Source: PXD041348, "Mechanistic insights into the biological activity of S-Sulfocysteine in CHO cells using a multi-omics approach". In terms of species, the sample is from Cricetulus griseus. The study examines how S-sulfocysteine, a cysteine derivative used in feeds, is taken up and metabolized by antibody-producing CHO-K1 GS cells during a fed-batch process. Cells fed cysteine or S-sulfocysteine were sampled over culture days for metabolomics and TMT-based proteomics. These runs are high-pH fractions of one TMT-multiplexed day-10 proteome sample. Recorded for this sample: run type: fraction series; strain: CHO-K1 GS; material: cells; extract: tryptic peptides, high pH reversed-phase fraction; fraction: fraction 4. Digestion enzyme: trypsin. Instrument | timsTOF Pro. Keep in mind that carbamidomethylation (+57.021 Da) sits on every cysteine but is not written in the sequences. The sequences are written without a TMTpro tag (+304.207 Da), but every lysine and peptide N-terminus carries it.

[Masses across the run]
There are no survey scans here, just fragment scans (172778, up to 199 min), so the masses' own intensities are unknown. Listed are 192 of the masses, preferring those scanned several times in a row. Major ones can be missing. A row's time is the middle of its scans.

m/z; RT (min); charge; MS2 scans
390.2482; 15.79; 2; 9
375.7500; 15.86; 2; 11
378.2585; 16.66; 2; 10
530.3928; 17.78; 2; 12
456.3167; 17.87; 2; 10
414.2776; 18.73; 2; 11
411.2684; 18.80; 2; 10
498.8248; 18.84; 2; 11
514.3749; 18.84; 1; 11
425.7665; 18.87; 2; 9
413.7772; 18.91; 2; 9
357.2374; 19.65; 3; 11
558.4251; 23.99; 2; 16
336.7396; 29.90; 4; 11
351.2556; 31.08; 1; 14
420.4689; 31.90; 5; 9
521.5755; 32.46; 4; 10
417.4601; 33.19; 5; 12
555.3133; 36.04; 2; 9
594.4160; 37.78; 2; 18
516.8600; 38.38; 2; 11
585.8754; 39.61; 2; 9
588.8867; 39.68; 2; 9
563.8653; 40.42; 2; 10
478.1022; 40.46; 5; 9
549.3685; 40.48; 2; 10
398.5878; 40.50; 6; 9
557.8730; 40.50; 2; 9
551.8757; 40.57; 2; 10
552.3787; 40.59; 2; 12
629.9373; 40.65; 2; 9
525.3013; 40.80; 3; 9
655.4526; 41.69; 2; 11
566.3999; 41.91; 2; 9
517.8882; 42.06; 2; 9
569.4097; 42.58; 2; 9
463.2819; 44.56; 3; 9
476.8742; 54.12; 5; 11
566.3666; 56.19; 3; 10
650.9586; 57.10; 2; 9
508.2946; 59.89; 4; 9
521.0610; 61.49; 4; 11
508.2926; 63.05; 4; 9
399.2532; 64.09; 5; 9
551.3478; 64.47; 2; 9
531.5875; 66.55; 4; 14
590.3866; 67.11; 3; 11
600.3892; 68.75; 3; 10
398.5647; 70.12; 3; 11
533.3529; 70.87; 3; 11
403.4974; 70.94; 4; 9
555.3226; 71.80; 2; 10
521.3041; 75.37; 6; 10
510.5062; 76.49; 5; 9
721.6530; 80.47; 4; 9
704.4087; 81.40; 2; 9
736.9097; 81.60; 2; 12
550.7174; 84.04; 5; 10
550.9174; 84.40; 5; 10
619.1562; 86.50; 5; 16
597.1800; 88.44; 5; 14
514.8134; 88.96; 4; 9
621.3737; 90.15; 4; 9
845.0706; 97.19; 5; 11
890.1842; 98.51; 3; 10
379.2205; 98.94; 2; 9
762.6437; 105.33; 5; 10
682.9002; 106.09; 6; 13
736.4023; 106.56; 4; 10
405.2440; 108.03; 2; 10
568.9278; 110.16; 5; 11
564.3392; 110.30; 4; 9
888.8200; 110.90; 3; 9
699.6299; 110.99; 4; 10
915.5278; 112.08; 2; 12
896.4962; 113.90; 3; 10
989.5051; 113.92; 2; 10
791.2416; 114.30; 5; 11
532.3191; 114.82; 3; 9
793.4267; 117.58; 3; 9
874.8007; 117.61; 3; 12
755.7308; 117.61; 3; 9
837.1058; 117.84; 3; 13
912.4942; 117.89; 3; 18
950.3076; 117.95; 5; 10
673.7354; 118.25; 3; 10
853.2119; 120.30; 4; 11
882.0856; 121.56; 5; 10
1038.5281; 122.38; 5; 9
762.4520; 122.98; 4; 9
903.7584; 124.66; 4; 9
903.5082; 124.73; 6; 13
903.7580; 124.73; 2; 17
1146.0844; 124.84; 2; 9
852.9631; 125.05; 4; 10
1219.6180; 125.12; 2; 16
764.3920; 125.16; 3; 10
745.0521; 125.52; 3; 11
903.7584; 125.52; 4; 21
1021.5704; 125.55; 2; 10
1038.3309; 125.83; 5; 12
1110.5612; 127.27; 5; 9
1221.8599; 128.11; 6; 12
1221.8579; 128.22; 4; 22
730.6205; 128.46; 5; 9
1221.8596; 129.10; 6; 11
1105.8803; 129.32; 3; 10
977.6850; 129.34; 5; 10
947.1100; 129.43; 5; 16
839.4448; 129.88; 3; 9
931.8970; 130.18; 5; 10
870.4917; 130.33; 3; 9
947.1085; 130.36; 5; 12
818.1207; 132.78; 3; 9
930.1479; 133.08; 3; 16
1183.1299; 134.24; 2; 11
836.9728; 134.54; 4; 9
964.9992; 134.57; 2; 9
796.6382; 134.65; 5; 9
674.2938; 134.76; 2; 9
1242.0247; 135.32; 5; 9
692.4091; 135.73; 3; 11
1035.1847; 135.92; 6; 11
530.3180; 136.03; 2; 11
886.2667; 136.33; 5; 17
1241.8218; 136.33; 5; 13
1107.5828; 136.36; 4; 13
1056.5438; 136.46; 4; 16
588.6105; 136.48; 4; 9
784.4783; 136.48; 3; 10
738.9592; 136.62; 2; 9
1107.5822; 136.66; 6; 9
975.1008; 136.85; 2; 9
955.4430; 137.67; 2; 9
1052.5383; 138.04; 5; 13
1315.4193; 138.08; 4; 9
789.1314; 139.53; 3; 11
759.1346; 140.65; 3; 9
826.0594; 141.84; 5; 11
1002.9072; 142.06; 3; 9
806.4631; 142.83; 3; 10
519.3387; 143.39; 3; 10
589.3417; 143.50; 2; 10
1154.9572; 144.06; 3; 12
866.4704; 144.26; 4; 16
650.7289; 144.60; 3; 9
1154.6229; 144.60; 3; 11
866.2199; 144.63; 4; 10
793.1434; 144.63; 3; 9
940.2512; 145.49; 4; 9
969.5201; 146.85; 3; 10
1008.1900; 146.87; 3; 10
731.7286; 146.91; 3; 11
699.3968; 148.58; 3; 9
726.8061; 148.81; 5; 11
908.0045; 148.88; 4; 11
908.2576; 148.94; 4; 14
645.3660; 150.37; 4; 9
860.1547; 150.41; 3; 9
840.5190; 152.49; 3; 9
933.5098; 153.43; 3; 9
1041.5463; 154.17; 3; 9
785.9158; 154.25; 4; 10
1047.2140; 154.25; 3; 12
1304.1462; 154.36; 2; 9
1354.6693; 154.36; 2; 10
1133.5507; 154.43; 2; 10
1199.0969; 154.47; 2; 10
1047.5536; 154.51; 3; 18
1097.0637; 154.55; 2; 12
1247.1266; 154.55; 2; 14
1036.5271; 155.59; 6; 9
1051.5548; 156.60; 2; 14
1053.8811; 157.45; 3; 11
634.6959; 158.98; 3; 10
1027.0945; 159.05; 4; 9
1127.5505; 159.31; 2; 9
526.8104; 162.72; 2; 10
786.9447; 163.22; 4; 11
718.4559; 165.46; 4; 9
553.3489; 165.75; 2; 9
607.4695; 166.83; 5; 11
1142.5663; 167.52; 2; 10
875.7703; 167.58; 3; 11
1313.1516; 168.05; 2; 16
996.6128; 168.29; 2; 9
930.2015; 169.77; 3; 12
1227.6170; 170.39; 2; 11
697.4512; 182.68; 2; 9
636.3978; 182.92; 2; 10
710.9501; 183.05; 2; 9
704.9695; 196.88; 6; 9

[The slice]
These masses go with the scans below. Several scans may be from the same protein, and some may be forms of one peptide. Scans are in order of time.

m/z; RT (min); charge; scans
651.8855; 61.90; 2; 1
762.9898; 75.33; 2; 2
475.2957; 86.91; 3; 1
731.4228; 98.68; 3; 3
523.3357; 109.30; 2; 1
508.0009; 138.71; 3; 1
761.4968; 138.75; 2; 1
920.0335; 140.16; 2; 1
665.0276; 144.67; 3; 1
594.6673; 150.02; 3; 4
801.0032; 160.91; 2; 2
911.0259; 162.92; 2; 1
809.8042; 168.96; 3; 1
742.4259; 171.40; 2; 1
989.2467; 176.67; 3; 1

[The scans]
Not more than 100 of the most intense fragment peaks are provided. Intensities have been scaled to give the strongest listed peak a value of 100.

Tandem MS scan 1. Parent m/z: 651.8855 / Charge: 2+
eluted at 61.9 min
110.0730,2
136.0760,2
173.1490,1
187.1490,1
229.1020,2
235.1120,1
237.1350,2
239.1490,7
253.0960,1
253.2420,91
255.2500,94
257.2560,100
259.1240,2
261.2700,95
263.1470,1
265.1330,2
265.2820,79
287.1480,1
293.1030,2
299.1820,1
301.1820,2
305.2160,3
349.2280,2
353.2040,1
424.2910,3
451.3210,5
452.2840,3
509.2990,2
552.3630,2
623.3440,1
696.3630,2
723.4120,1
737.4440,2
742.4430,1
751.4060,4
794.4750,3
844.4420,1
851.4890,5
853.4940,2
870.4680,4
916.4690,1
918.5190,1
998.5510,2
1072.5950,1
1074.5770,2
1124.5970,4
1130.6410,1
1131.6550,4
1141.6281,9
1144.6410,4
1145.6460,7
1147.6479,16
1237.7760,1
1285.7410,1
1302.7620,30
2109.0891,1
Best candidate: FGGGQTK, 90%
Source protein: a variant or close relative of Methionine--tRNA ligase, cytoplasmic (Mars1, G3HW44)
Ion assignments:
* 451.3210 = y(1)+
* 552.3630 = y(2)+
* 737.4440 = y(4)+
* 794.4750 = y(5)+
* 851.4890 = y(6)+
* 452.2840 = b(1)+
* 509.2990 = b(2)+
* 623.3440 = b(4)+
* 751.4060 = b(5)+
* 424.2910 = a(1)+
* 723.4120 = a(5)+
* 1302.7620 = p+
* 305.2160 = tag ion

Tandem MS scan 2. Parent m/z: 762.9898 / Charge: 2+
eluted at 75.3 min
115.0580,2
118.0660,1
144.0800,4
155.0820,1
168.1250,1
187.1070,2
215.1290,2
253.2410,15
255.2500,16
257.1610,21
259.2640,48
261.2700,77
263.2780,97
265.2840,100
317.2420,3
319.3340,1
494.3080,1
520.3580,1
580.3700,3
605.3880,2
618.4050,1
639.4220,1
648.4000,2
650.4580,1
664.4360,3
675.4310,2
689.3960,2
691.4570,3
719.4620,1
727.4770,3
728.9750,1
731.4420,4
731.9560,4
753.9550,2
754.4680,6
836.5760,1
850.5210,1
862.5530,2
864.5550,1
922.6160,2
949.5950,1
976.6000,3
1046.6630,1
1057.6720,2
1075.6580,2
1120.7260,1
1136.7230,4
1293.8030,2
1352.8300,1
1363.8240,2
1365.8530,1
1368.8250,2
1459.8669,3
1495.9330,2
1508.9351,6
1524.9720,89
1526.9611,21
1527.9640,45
Best candidate: no peptide assigned

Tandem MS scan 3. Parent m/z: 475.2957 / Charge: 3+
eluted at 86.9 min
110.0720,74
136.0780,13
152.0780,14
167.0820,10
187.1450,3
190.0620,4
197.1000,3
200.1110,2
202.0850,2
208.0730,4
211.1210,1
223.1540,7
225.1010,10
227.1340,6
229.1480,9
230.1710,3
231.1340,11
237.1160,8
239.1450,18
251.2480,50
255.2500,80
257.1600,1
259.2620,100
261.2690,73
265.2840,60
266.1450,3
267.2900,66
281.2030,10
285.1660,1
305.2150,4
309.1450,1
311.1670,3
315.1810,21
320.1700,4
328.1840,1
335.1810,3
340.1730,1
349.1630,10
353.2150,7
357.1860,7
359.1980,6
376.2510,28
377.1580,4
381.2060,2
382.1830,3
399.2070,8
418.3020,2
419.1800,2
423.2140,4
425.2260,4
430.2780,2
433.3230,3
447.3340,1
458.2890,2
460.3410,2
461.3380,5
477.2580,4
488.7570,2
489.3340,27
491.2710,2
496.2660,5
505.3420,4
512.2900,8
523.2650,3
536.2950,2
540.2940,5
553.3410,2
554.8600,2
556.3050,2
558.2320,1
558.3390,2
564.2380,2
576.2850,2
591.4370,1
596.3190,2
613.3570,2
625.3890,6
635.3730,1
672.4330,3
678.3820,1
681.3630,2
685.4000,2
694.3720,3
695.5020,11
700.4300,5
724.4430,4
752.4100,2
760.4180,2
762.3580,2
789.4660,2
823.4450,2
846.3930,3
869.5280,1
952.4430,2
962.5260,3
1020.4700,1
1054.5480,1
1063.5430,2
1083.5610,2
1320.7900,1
Best candidate: AIPNVIISHR, 99%
Source protein: Transformation/transcription domain-associated protein (A0A8C2M7X8)
Ion assignments:
* 399.2070 = y(3)+
* 200.1110 = y(3)++
* 512.2900 = y(4)+
* 625.3890 = y(5)+
* 724.4430 = y(6)+
* 376.2510 = b(1)+
* 489.3340 = b(2)+
* 700.4300 = b(4)+
* 381.2060 = y(3)-H2O+
* 382.1830 = y(3)-NH3+
* 461.3380 = a(2)+
* 672.4330 = a(4)+
* 110.0720 = Imm-H
* 305.2150 = tag ion

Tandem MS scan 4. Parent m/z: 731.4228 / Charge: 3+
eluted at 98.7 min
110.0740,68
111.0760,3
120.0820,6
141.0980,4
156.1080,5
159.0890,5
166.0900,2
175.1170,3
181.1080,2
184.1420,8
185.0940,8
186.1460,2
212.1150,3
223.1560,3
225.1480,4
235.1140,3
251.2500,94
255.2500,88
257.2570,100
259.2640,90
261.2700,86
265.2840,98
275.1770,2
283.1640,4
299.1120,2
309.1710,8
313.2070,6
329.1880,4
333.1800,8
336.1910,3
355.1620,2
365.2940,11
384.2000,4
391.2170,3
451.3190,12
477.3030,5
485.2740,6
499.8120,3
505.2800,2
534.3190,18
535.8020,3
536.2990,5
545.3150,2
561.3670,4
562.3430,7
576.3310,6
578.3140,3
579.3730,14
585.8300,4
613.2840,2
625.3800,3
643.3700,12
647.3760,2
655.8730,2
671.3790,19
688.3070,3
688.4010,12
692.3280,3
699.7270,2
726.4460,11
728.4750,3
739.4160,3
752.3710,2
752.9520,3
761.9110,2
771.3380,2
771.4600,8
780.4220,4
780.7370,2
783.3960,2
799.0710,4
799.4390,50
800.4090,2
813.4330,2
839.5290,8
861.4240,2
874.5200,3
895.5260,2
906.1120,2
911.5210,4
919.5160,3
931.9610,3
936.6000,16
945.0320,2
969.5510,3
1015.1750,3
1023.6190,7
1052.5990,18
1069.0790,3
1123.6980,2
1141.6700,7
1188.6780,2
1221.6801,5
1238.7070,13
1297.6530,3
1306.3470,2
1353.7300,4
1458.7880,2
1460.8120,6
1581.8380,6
Best candidate: TAGHQIGTVSPLFQK, 99%
Source protein: Methionine--tRNA ligase, cytoplasmic (Mars1, G3HW44)
Ion assignments:
* 451.3190 = y(1)+
* 579.3730 = y(2)+
* 726.4460 = y(3)+
* 839.5290 = y(4)+
* 936.6000 = y(5)+
* 1023.6190 = y(6)+
* 477.3030 = b(2)+
* 534.3190 = b(3)+
* 671.3790 = b(4)+
* 336.1910 = b(4)++
* 799.4390 = b(5)+
* 969.5510 = b(7)+
* 485.2740 = b(7)++
* 535.8020 = b(8)++
* 1353.7300 = b(11)+
* 561.3670 = y(2)-H2O+
* 562.3430 = y(2)-NH3+
* 752.9520 = y(11)-NH3++
* 391.2170 = b(5)-H2O++
* 1052.5990 = b(8)-H2O+
* 576.3310 = b(9)-H2O++
* 110.0740 = Imm-H
* 120.0820 = Imm-F
* 111.0760 = Imm-H iso1

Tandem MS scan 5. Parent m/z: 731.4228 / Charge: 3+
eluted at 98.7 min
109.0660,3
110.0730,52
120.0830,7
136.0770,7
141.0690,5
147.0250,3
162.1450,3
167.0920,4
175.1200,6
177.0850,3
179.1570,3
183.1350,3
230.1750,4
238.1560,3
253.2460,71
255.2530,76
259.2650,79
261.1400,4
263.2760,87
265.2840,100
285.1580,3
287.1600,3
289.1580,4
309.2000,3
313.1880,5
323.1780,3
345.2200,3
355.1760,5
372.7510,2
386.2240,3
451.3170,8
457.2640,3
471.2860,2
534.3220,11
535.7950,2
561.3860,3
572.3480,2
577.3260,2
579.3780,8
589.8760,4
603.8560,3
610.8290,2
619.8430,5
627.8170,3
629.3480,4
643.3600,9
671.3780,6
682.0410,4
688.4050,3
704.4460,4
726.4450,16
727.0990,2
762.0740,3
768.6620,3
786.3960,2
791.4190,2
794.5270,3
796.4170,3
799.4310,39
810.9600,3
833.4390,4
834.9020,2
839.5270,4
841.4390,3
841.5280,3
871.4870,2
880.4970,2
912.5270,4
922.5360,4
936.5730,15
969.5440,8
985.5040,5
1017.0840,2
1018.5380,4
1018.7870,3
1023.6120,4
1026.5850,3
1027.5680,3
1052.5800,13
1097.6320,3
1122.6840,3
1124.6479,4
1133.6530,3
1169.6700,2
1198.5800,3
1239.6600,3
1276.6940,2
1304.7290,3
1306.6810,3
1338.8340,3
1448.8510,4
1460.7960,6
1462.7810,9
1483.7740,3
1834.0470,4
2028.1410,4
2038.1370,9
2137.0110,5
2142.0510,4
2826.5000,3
Same precursor as scan 4 and at about the same time. Shared peaks include scan 4's b(5)+, b(7)+, b(8)++, y(1)+, y(2)+, y(3)+, y(4)+ and y(6)+.
Best candidate: TAGHQIGTVSPLFQK, 99%
Source protein: Methionine--tRNA ligase, cytoplasmic (Mars1, G3HW44)
Ion assignments:
* 451.3170 = y(1)+
* 579.3780 = y(2)+
* 726.4450 = y(3)+
* 839.5270 = y(4)+
* 936.5730 = y(5)+
* 1023.6120 = y(6)+
* 1122.6840 = y(7)+
* 534.3220 = b(3)+
* 671.3780 = b(4)+
* 799.4310 = b(5)+
* 912.5270 = b(6)+
* 969.5440 = b(7)+
* 535.7950 = b(8)++
* 1169.6700 = b(9)+
* 871.4870 = b(14)++
* 603.8560 = y(8)-NH3++
* 688.4050 = y(10)-H2O++
* 1052.5800 = b(8)-H2O+
* 1239.6600 = b(10)-NH3+
* 619.8430 = b(10)-H2O++
* 110.0730 = Imm-H
* 120.0830 = Imm-F

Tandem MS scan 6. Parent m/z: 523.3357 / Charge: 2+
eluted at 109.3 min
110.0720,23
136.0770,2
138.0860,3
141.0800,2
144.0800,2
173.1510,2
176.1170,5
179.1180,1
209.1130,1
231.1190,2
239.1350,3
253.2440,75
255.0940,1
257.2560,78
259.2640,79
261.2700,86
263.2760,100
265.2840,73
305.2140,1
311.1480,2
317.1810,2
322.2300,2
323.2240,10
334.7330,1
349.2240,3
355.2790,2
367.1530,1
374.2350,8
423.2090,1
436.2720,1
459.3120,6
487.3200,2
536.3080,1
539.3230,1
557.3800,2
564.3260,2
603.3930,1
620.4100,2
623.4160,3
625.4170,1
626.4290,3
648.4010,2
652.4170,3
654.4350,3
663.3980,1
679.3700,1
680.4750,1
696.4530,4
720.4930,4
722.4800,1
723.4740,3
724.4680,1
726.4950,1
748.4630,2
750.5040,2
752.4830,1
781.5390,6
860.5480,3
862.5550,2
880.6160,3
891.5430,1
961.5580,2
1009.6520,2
Best candidate: no confident match

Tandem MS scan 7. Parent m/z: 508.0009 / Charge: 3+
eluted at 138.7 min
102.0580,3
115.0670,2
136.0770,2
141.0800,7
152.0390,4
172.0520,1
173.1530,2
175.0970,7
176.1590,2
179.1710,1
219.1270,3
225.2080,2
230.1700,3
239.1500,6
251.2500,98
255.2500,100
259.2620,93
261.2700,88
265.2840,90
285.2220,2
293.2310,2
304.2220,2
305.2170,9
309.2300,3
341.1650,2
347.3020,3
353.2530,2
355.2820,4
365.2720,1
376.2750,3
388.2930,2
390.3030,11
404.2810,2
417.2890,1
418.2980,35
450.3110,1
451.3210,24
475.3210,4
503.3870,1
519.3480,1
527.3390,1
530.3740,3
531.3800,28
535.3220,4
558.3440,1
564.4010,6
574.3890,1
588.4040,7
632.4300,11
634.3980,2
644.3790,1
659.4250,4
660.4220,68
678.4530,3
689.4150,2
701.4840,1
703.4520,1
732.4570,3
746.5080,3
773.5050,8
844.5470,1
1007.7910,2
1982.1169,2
Best candidate: LLEIANLK, 99%
Source protein: Ribosomal RNA processing protein 1 homolog B isoform X2 (Rrp1b, A0A8C2LUX2)
Ion assignments:
* 451.3210 = y(1)+
* 564.4010 = y(2)+
* 678.4530 = y(3)+
* 418.2980 = b(1)+
* 531.3800 = b(2)+
* 660.4220 = b(3)+
* 773.5050 = b(4)+
* 844.5470 = b(5)+
* 732.4570 = y(4)-NH3+
* 390.3030 = a(1)+
* 503.3870 = a(2)+
* 632.4300 = a(3)+

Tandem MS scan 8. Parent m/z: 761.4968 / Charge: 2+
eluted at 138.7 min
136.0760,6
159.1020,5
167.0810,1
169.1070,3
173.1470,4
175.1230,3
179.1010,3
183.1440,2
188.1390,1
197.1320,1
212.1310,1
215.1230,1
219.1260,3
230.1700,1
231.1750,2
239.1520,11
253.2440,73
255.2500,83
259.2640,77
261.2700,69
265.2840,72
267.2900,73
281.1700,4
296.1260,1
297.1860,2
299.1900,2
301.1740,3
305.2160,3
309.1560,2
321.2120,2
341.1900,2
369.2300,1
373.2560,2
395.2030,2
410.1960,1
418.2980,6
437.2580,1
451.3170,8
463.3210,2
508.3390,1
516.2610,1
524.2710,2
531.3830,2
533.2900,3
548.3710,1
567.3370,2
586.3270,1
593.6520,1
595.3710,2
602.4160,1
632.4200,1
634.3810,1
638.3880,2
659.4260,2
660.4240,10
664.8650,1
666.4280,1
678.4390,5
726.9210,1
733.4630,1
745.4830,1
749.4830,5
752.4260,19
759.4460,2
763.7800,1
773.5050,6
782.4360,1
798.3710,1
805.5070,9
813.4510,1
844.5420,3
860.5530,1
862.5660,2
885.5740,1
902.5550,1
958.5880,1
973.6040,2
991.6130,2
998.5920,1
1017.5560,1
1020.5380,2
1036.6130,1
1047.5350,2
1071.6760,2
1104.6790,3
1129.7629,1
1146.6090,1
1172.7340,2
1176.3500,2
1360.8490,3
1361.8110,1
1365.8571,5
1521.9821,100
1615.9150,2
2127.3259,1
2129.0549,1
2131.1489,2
The same neutral mass as scan 7, in a different charge state and at about the same time. The peaks in common include that scan's b(1)+, b(2)+, b(3)+, b(4)+, b(5)+, y(1)+ and y(3)+.
Best candidate: LLEIANLK, 90%
Source protein: Ribosomal RNA processing protein 1 homolog B isoform X2 (Rrp1b, A0A8C2LUX2)
Ion assignments:
* 451.3170 = y(1)+
* 678.4390 = y(3)+
* 749.4830 = y(4)+
* 862.5660 = y(5)+
* 991.6130 = y(6)+
* 1104.6790 = y(7)+
* 418.2980 = b(1)+
* 531.3830 = b(2)+
* 660.4240 = b(3)+
* 773.5050 = b(4)+
* 844.5420 = b(5)+
* 958.5880 = b(6)+
* 1071.6760 = b(7)+
* 973.6040 = y(6)-H2O+
* 632.4200 = a(3)+
* 1521.9821 = p+
* 305.2160 = tag ion

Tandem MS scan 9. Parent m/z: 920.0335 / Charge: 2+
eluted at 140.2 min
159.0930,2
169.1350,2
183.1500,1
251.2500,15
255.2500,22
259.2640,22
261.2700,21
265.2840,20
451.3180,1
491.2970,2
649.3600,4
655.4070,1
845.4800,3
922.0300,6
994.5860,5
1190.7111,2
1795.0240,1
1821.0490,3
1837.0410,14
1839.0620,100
Best candidate: WGTPVPLEGFK, 90%
Source protein: Methionine--tRNA ligase, cytoplasmic (Mars1, G3HW44)
Ion assignments:
* 451.3180 = y(1)+
* 655.4070 = y(3)+
* 994.5860 = y(6)+
* 1190.7111 = y(8)+
* 491.2970 = b(1)+
* 649.3600 = b(3)+
* 845.4800 = b(5)+
* 1839.0620 = p+
* 159.0930 = Imm-W

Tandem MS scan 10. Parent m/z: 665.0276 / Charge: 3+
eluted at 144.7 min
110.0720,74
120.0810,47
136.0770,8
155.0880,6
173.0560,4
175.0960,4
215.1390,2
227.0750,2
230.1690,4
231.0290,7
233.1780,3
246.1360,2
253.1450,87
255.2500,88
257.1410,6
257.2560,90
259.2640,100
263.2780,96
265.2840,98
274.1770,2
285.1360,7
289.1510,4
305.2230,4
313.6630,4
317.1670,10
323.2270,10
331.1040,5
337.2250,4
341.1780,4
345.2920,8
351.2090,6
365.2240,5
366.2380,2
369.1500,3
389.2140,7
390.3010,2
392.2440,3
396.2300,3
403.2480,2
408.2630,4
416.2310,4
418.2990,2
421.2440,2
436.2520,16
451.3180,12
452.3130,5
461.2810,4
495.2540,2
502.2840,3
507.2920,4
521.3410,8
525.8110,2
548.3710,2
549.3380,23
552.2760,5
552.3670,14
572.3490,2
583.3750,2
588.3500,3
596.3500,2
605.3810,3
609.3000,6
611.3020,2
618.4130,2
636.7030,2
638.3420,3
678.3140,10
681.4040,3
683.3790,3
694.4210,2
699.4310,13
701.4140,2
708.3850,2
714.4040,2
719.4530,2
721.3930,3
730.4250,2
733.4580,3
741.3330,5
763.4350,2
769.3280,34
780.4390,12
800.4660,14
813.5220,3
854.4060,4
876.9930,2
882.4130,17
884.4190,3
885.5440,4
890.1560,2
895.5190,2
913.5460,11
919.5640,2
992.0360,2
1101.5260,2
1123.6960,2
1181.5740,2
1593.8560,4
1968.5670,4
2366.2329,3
Best candidate: SCGCILGELFTK, 90%
Source protein: Cyclin dependent kinase 13 (A0A8C2MQN1)
Ion assignments:
* 451.3180 = y(1)+
* 552.3670 = y(2)+
* 699.4310 = y(3)+
* 721.3930 = y(10)++
* 392.2440 = b(1)+
* 552.2760 = b(2)+
* 609.3000 = b(3)+
* 769.3280 = b(4)+
* 882.4130 = b(5)+
* 1181.5740 = b(8)+
* 741.3330 = a(4)+
* 120.0810 = Imm-F

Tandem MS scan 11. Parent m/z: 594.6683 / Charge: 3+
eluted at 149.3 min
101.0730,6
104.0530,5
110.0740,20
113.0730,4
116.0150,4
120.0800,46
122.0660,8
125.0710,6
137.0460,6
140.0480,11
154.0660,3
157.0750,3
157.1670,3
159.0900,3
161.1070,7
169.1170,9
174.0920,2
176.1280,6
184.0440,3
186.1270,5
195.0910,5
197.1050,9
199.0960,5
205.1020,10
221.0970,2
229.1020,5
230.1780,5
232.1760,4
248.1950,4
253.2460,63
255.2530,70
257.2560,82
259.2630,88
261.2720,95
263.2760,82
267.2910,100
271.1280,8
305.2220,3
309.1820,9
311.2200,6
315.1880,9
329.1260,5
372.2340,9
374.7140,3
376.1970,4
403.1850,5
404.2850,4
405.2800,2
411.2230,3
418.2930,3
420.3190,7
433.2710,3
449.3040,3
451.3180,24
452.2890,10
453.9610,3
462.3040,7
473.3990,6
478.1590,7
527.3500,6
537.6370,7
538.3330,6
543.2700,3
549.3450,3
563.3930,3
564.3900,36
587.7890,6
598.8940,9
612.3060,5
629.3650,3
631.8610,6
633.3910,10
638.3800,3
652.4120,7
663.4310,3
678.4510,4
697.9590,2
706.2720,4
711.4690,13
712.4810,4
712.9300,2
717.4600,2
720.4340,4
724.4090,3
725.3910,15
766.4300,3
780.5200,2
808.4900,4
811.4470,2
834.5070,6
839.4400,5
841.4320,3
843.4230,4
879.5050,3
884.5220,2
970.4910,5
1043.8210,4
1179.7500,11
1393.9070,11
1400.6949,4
Best candidate: FLCNMTFLK, 55%
Source protein: Transformation/transcription domain-associated protein (A0A8C2M7X8), if the peptide is right
Ion assignments:
* 451.3180 = y(1)+
* 711.4690 = y(3)+
* 452.2890 = b(1)+
* 725.3910 = b(3)+
* 839.4400 = b(4)+
* 970.4910 = b(5)+
* 811.4470 = a(4)+
* 104.0530 = Imm-M
* 120.0800 = Imm-F

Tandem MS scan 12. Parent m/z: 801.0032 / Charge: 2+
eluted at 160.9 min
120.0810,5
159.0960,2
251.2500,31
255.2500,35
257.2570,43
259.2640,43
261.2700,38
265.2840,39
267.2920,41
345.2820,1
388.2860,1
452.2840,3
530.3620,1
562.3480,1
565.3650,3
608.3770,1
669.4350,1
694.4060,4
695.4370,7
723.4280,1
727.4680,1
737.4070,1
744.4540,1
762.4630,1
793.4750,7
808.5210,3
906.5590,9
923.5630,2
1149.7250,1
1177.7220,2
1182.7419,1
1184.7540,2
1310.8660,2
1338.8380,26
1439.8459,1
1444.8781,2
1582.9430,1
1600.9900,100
Best candidate: LFLDILMK, 85% / FLLDILMK, 5%
The peaks leave doubt about the order of one residue pair.
Source protein: Ribosomal RNA processing protein 1 homolog B isoform X2 (Rrp1b, A0A8C2LUX2)
Ion assignments (top candidate):
* 695.4370 = y(3)+
* 808.5210 = y(4)+
* 923.5630 = y(5)+
* 565.3650 = b(2)+
* 793.4750 = b(4)+
* 906.5590 = b(5)+
* 1600.9900 = p+
* 120.0810 = Imm-F

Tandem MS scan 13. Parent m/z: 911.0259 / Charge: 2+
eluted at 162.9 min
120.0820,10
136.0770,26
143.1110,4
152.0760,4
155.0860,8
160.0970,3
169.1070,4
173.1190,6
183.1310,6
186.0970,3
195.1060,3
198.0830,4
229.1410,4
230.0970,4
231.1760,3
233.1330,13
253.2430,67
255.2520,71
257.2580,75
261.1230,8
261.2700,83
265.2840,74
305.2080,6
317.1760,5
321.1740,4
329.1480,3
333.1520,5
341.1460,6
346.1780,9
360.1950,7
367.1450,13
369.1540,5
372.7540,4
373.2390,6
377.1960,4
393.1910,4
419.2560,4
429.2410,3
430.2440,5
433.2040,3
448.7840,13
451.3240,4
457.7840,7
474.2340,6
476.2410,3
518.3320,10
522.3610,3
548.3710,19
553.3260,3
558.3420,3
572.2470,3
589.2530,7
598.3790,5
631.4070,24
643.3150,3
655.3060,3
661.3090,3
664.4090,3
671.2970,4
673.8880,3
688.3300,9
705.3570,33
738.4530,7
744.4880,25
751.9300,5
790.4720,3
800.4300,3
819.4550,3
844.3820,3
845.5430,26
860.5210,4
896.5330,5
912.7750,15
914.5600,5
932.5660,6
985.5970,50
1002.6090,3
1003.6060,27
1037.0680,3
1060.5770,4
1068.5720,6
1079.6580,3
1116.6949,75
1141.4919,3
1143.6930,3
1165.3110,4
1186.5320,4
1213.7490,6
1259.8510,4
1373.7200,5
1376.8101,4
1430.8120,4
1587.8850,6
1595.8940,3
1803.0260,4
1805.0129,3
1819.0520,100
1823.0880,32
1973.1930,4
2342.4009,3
Best candidate: NVLITSALPYVNNV, 99%
Source protein: Methionine--tRNA ligase, cytoplasmic (Mars1, G3HW44)
Ion assignments:
* 346.1780 = y(3)+
* 705.3570 = y(6)+
* 419.2560 = b(1)+
* 518.3320 = b(2)+
* 631.4070 = b(3)+
* 744.4880 = b(4)+
* 845.5430 = b(5)+
* 932.5660 = b(6)+
* 1003.6060 = b(7)+
* 1116.6949 = b(8)+
* 1213.7490 = b(9)+
* 1376.8101 = b(10)+
* 329.1480 = y(3)-NH3+
* 688.3300 = y(6)-NH3+
* 914.5600 = b(6)-H2O+
* 985.5970 = b(7)-H2O+
* 474.2340 = internal PYVN
* 136.0770 = Imm-Y

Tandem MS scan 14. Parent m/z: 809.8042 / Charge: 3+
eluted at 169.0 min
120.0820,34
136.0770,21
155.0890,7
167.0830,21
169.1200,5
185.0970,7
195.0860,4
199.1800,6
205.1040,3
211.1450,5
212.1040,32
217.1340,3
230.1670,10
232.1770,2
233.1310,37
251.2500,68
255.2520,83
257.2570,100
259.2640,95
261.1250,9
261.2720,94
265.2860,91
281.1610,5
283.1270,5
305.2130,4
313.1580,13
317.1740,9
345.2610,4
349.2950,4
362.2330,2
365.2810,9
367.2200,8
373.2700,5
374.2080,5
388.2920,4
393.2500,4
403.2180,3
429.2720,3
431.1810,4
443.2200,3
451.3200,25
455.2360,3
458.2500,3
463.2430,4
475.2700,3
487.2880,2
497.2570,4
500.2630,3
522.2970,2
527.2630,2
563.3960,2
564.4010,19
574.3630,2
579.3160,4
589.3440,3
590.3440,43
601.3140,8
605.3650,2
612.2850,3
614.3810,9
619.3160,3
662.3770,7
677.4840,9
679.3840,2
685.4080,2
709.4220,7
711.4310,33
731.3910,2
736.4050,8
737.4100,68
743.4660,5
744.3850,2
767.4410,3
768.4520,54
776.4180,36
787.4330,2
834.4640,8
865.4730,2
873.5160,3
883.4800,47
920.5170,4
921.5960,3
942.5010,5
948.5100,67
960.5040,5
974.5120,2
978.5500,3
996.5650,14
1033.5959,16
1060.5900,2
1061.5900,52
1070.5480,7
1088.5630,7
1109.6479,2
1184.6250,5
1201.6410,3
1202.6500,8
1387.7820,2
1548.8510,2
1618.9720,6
Best candidate: ATNANPSQLFGTLMILK, 90%
Source protein: Transformation/transcription domain-associated protein (A0A8C2M7X8)
Ion assignments:
* 451.3200 = y(1)+
* 564.4010 = y(2)+
* 677.4840 = y(3)+
* 921.5960 = y(5)+
* 662.3770 = b(4)+
* 776.4180 = b(5)+
* 960.5040 = b(7)+
* 1088.5630 = b(8)+
* 1201.6410 = b(9)+
* 605.3650 = y(8)-NH3++
* 942.5010 = b(7)-H2O+
* 1070.5480 = b(8)-H2O+
* 1184.6250 = b(9)-NH3+
* 120.0820 = Imm-F
* 305.2130 = tag ion

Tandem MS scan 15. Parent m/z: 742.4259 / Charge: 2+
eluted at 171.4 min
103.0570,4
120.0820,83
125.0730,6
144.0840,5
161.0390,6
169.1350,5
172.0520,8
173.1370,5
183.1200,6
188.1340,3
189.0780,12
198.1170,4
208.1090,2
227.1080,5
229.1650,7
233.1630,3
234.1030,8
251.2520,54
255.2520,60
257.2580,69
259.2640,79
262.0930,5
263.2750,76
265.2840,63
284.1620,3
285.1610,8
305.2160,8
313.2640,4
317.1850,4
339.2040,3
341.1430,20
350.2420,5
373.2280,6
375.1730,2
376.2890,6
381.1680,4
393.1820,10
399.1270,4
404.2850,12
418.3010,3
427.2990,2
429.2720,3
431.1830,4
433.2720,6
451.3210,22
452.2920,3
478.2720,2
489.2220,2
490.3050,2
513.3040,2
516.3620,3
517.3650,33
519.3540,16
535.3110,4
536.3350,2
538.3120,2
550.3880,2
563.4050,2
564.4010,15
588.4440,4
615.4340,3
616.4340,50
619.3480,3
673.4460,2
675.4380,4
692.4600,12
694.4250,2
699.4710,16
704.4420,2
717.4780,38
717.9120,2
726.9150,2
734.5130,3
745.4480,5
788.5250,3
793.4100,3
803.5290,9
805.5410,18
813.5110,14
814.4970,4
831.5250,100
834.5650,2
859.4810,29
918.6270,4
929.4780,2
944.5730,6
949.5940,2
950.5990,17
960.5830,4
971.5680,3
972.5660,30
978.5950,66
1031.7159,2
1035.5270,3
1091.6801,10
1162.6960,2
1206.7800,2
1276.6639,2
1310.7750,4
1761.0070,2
Best candidate: VLVTNFICTL, 99%
Source protein: Methionine--tRNA ligase, cytoplasmic (Mars1, G3HW44)
Ion assignments:
* 393.1820 = y(3)+
* 404.2850 = b(1)+
* 517.3650 = b(2)+
* 616.4340 = b(3)+
* 717.4780 = b(4)+
* 831.5250 = b(5)+
* 978.5950 = b(6)+
* 1091.6801 = b(7)+
* 375.1730 = y(3)-H2O+
* 699.4710 = b(4)-H2O+
* 813.5110 = b(5)-H2O+
* 814.4970 = b(5)-NH3+
* 960.5830 = b(6)-H2O+
* 376.2890 = a(1)+
* 588.4440 = a(3)+
* 803.5290 = a(5)+
* 950.5990 = a(6)+
* 120.0820 = Imm-F
* 305.2160 = tag ion

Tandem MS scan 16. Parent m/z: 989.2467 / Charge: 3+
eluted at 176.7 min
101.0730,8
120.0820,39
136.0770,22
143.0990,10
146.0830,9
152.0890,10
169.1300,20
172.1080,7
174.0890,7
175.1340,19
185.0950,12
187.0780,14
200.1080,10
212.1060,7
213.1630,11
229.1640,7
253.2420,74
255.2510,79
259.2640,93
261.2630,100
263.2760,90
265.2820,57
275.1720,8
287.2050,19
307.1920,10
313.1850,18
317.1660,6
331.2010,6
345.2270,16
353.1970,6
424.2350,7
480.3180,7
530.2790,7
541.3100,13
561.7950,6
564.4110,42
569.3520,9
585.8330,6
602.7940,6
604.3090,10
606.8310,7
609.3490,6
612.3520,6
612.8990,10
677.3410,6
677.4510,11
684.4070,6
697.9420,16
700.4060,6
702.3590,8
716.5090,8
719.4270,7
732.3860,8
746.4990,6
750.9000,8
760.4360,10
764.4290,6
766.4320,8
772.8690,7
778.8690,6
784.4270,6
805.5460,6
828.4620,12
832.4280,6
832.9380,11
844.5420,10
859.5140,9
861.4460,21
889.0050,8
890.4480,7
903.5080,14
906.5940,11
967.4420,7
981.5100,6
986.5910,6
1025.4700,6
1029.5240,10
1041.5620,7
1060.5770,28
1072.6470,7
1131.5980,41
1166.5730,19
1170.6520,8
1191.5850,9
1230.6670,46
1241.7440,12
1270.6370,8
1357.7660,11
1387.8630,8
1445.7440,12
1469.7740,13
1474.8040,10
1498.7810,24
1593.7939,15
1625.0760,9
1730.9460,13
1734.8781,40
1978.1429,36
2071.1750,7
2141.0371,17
Best candidate: VEADAAQAAVQSAFAVLLTQLIK, 90%
Source protein: Cyclin dependent kinase 13 (A0A8C2MQN1)
Ion assignments:
* 564.4110 = y(2)+
* 805.5460 = y(4)+
* 906.5940 = y(5)+
* 1060.5770 = b(8)+
* 1131.5980 = b(9)+
* 1230.6670 = b(10)+
* 1445.7440 = b(12)+
* 1734.8781 = b(15)+
* 859.5140 = y(13)-H2O++
* 1498.7810 = b(13)-H2O+
* 120.0820 = Imm-F

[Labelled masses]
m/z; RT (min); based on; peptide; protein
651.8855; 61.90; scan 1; FGGGQTK; a variant or close relative of Mars1
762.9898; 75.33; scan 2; unknown; -
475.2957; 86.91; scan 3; AIPNVIISHR; Transformation/transcription domain-associated protein (A0A8C2M7X8)
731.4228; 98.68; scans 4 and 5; TAGHQIGTVSPLFQK; Mars1
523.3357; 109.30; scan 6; unknown; -
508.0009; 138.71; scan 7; LLEIANLK; Rrp1b
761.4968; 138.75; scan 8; LLEIANLK; Rrp1b
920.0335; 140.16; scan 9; WGTPVPLEGFK; Mars1
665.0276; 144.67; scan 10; SCGCILGELFTK; Cyclin dependent kinase 13 (A0A8C2MQN1)
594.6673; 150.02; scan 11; FLCNMTFLK (uncertain); Transformation/transcription domain-associated protein (A0A8C2M7X8), if the peptide is right
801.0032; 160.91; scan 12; LFLDILMK; Rrp1b
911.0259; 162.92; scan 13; NVLITSALPYVNNV; Mars1
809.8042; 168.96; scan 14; ATNANPSQLFGTLMILK; Transformation/transcription domain-associated protein (A0A8C2M7X8)
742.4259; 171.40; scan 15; VLVTNFICTL; Mars1
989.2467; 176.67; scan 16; VEADAAQAAVQSAFAVLLTQLIK; Cyclin dependent kinase 13 (A0A8C2MQN1)

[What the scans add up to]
- Scans 1, 4, 5, 9, 13 and 15: 5 peptides of Methionine--tRNA ligase, cytoplasmic (Mars1, G3HW44) or of its close relatives.
- Scans 3 and 14: 2 peptides of Transformation/transcription domain-associated protein (A0A8C2M7X8). These scans cover residues 998-1007 and 2260-2276 of its 3860 residues. Scan 11 may belong here too.
- Scans 7, 8 and 12: 2 peptides of Ribosomal RNA processing protein 1 homolog B isoform X2 (Rrp1b, A0A8C2LUX2). These scans cover residues 144-151 and 305-312 of its 745 residues.
- Scans 10 and 16: 2 peptides of Cyclin dependent kinase 13 (A0A8C2MQN1). These scans cover residues 893-904 and 1163-1185 of its 1505 residues.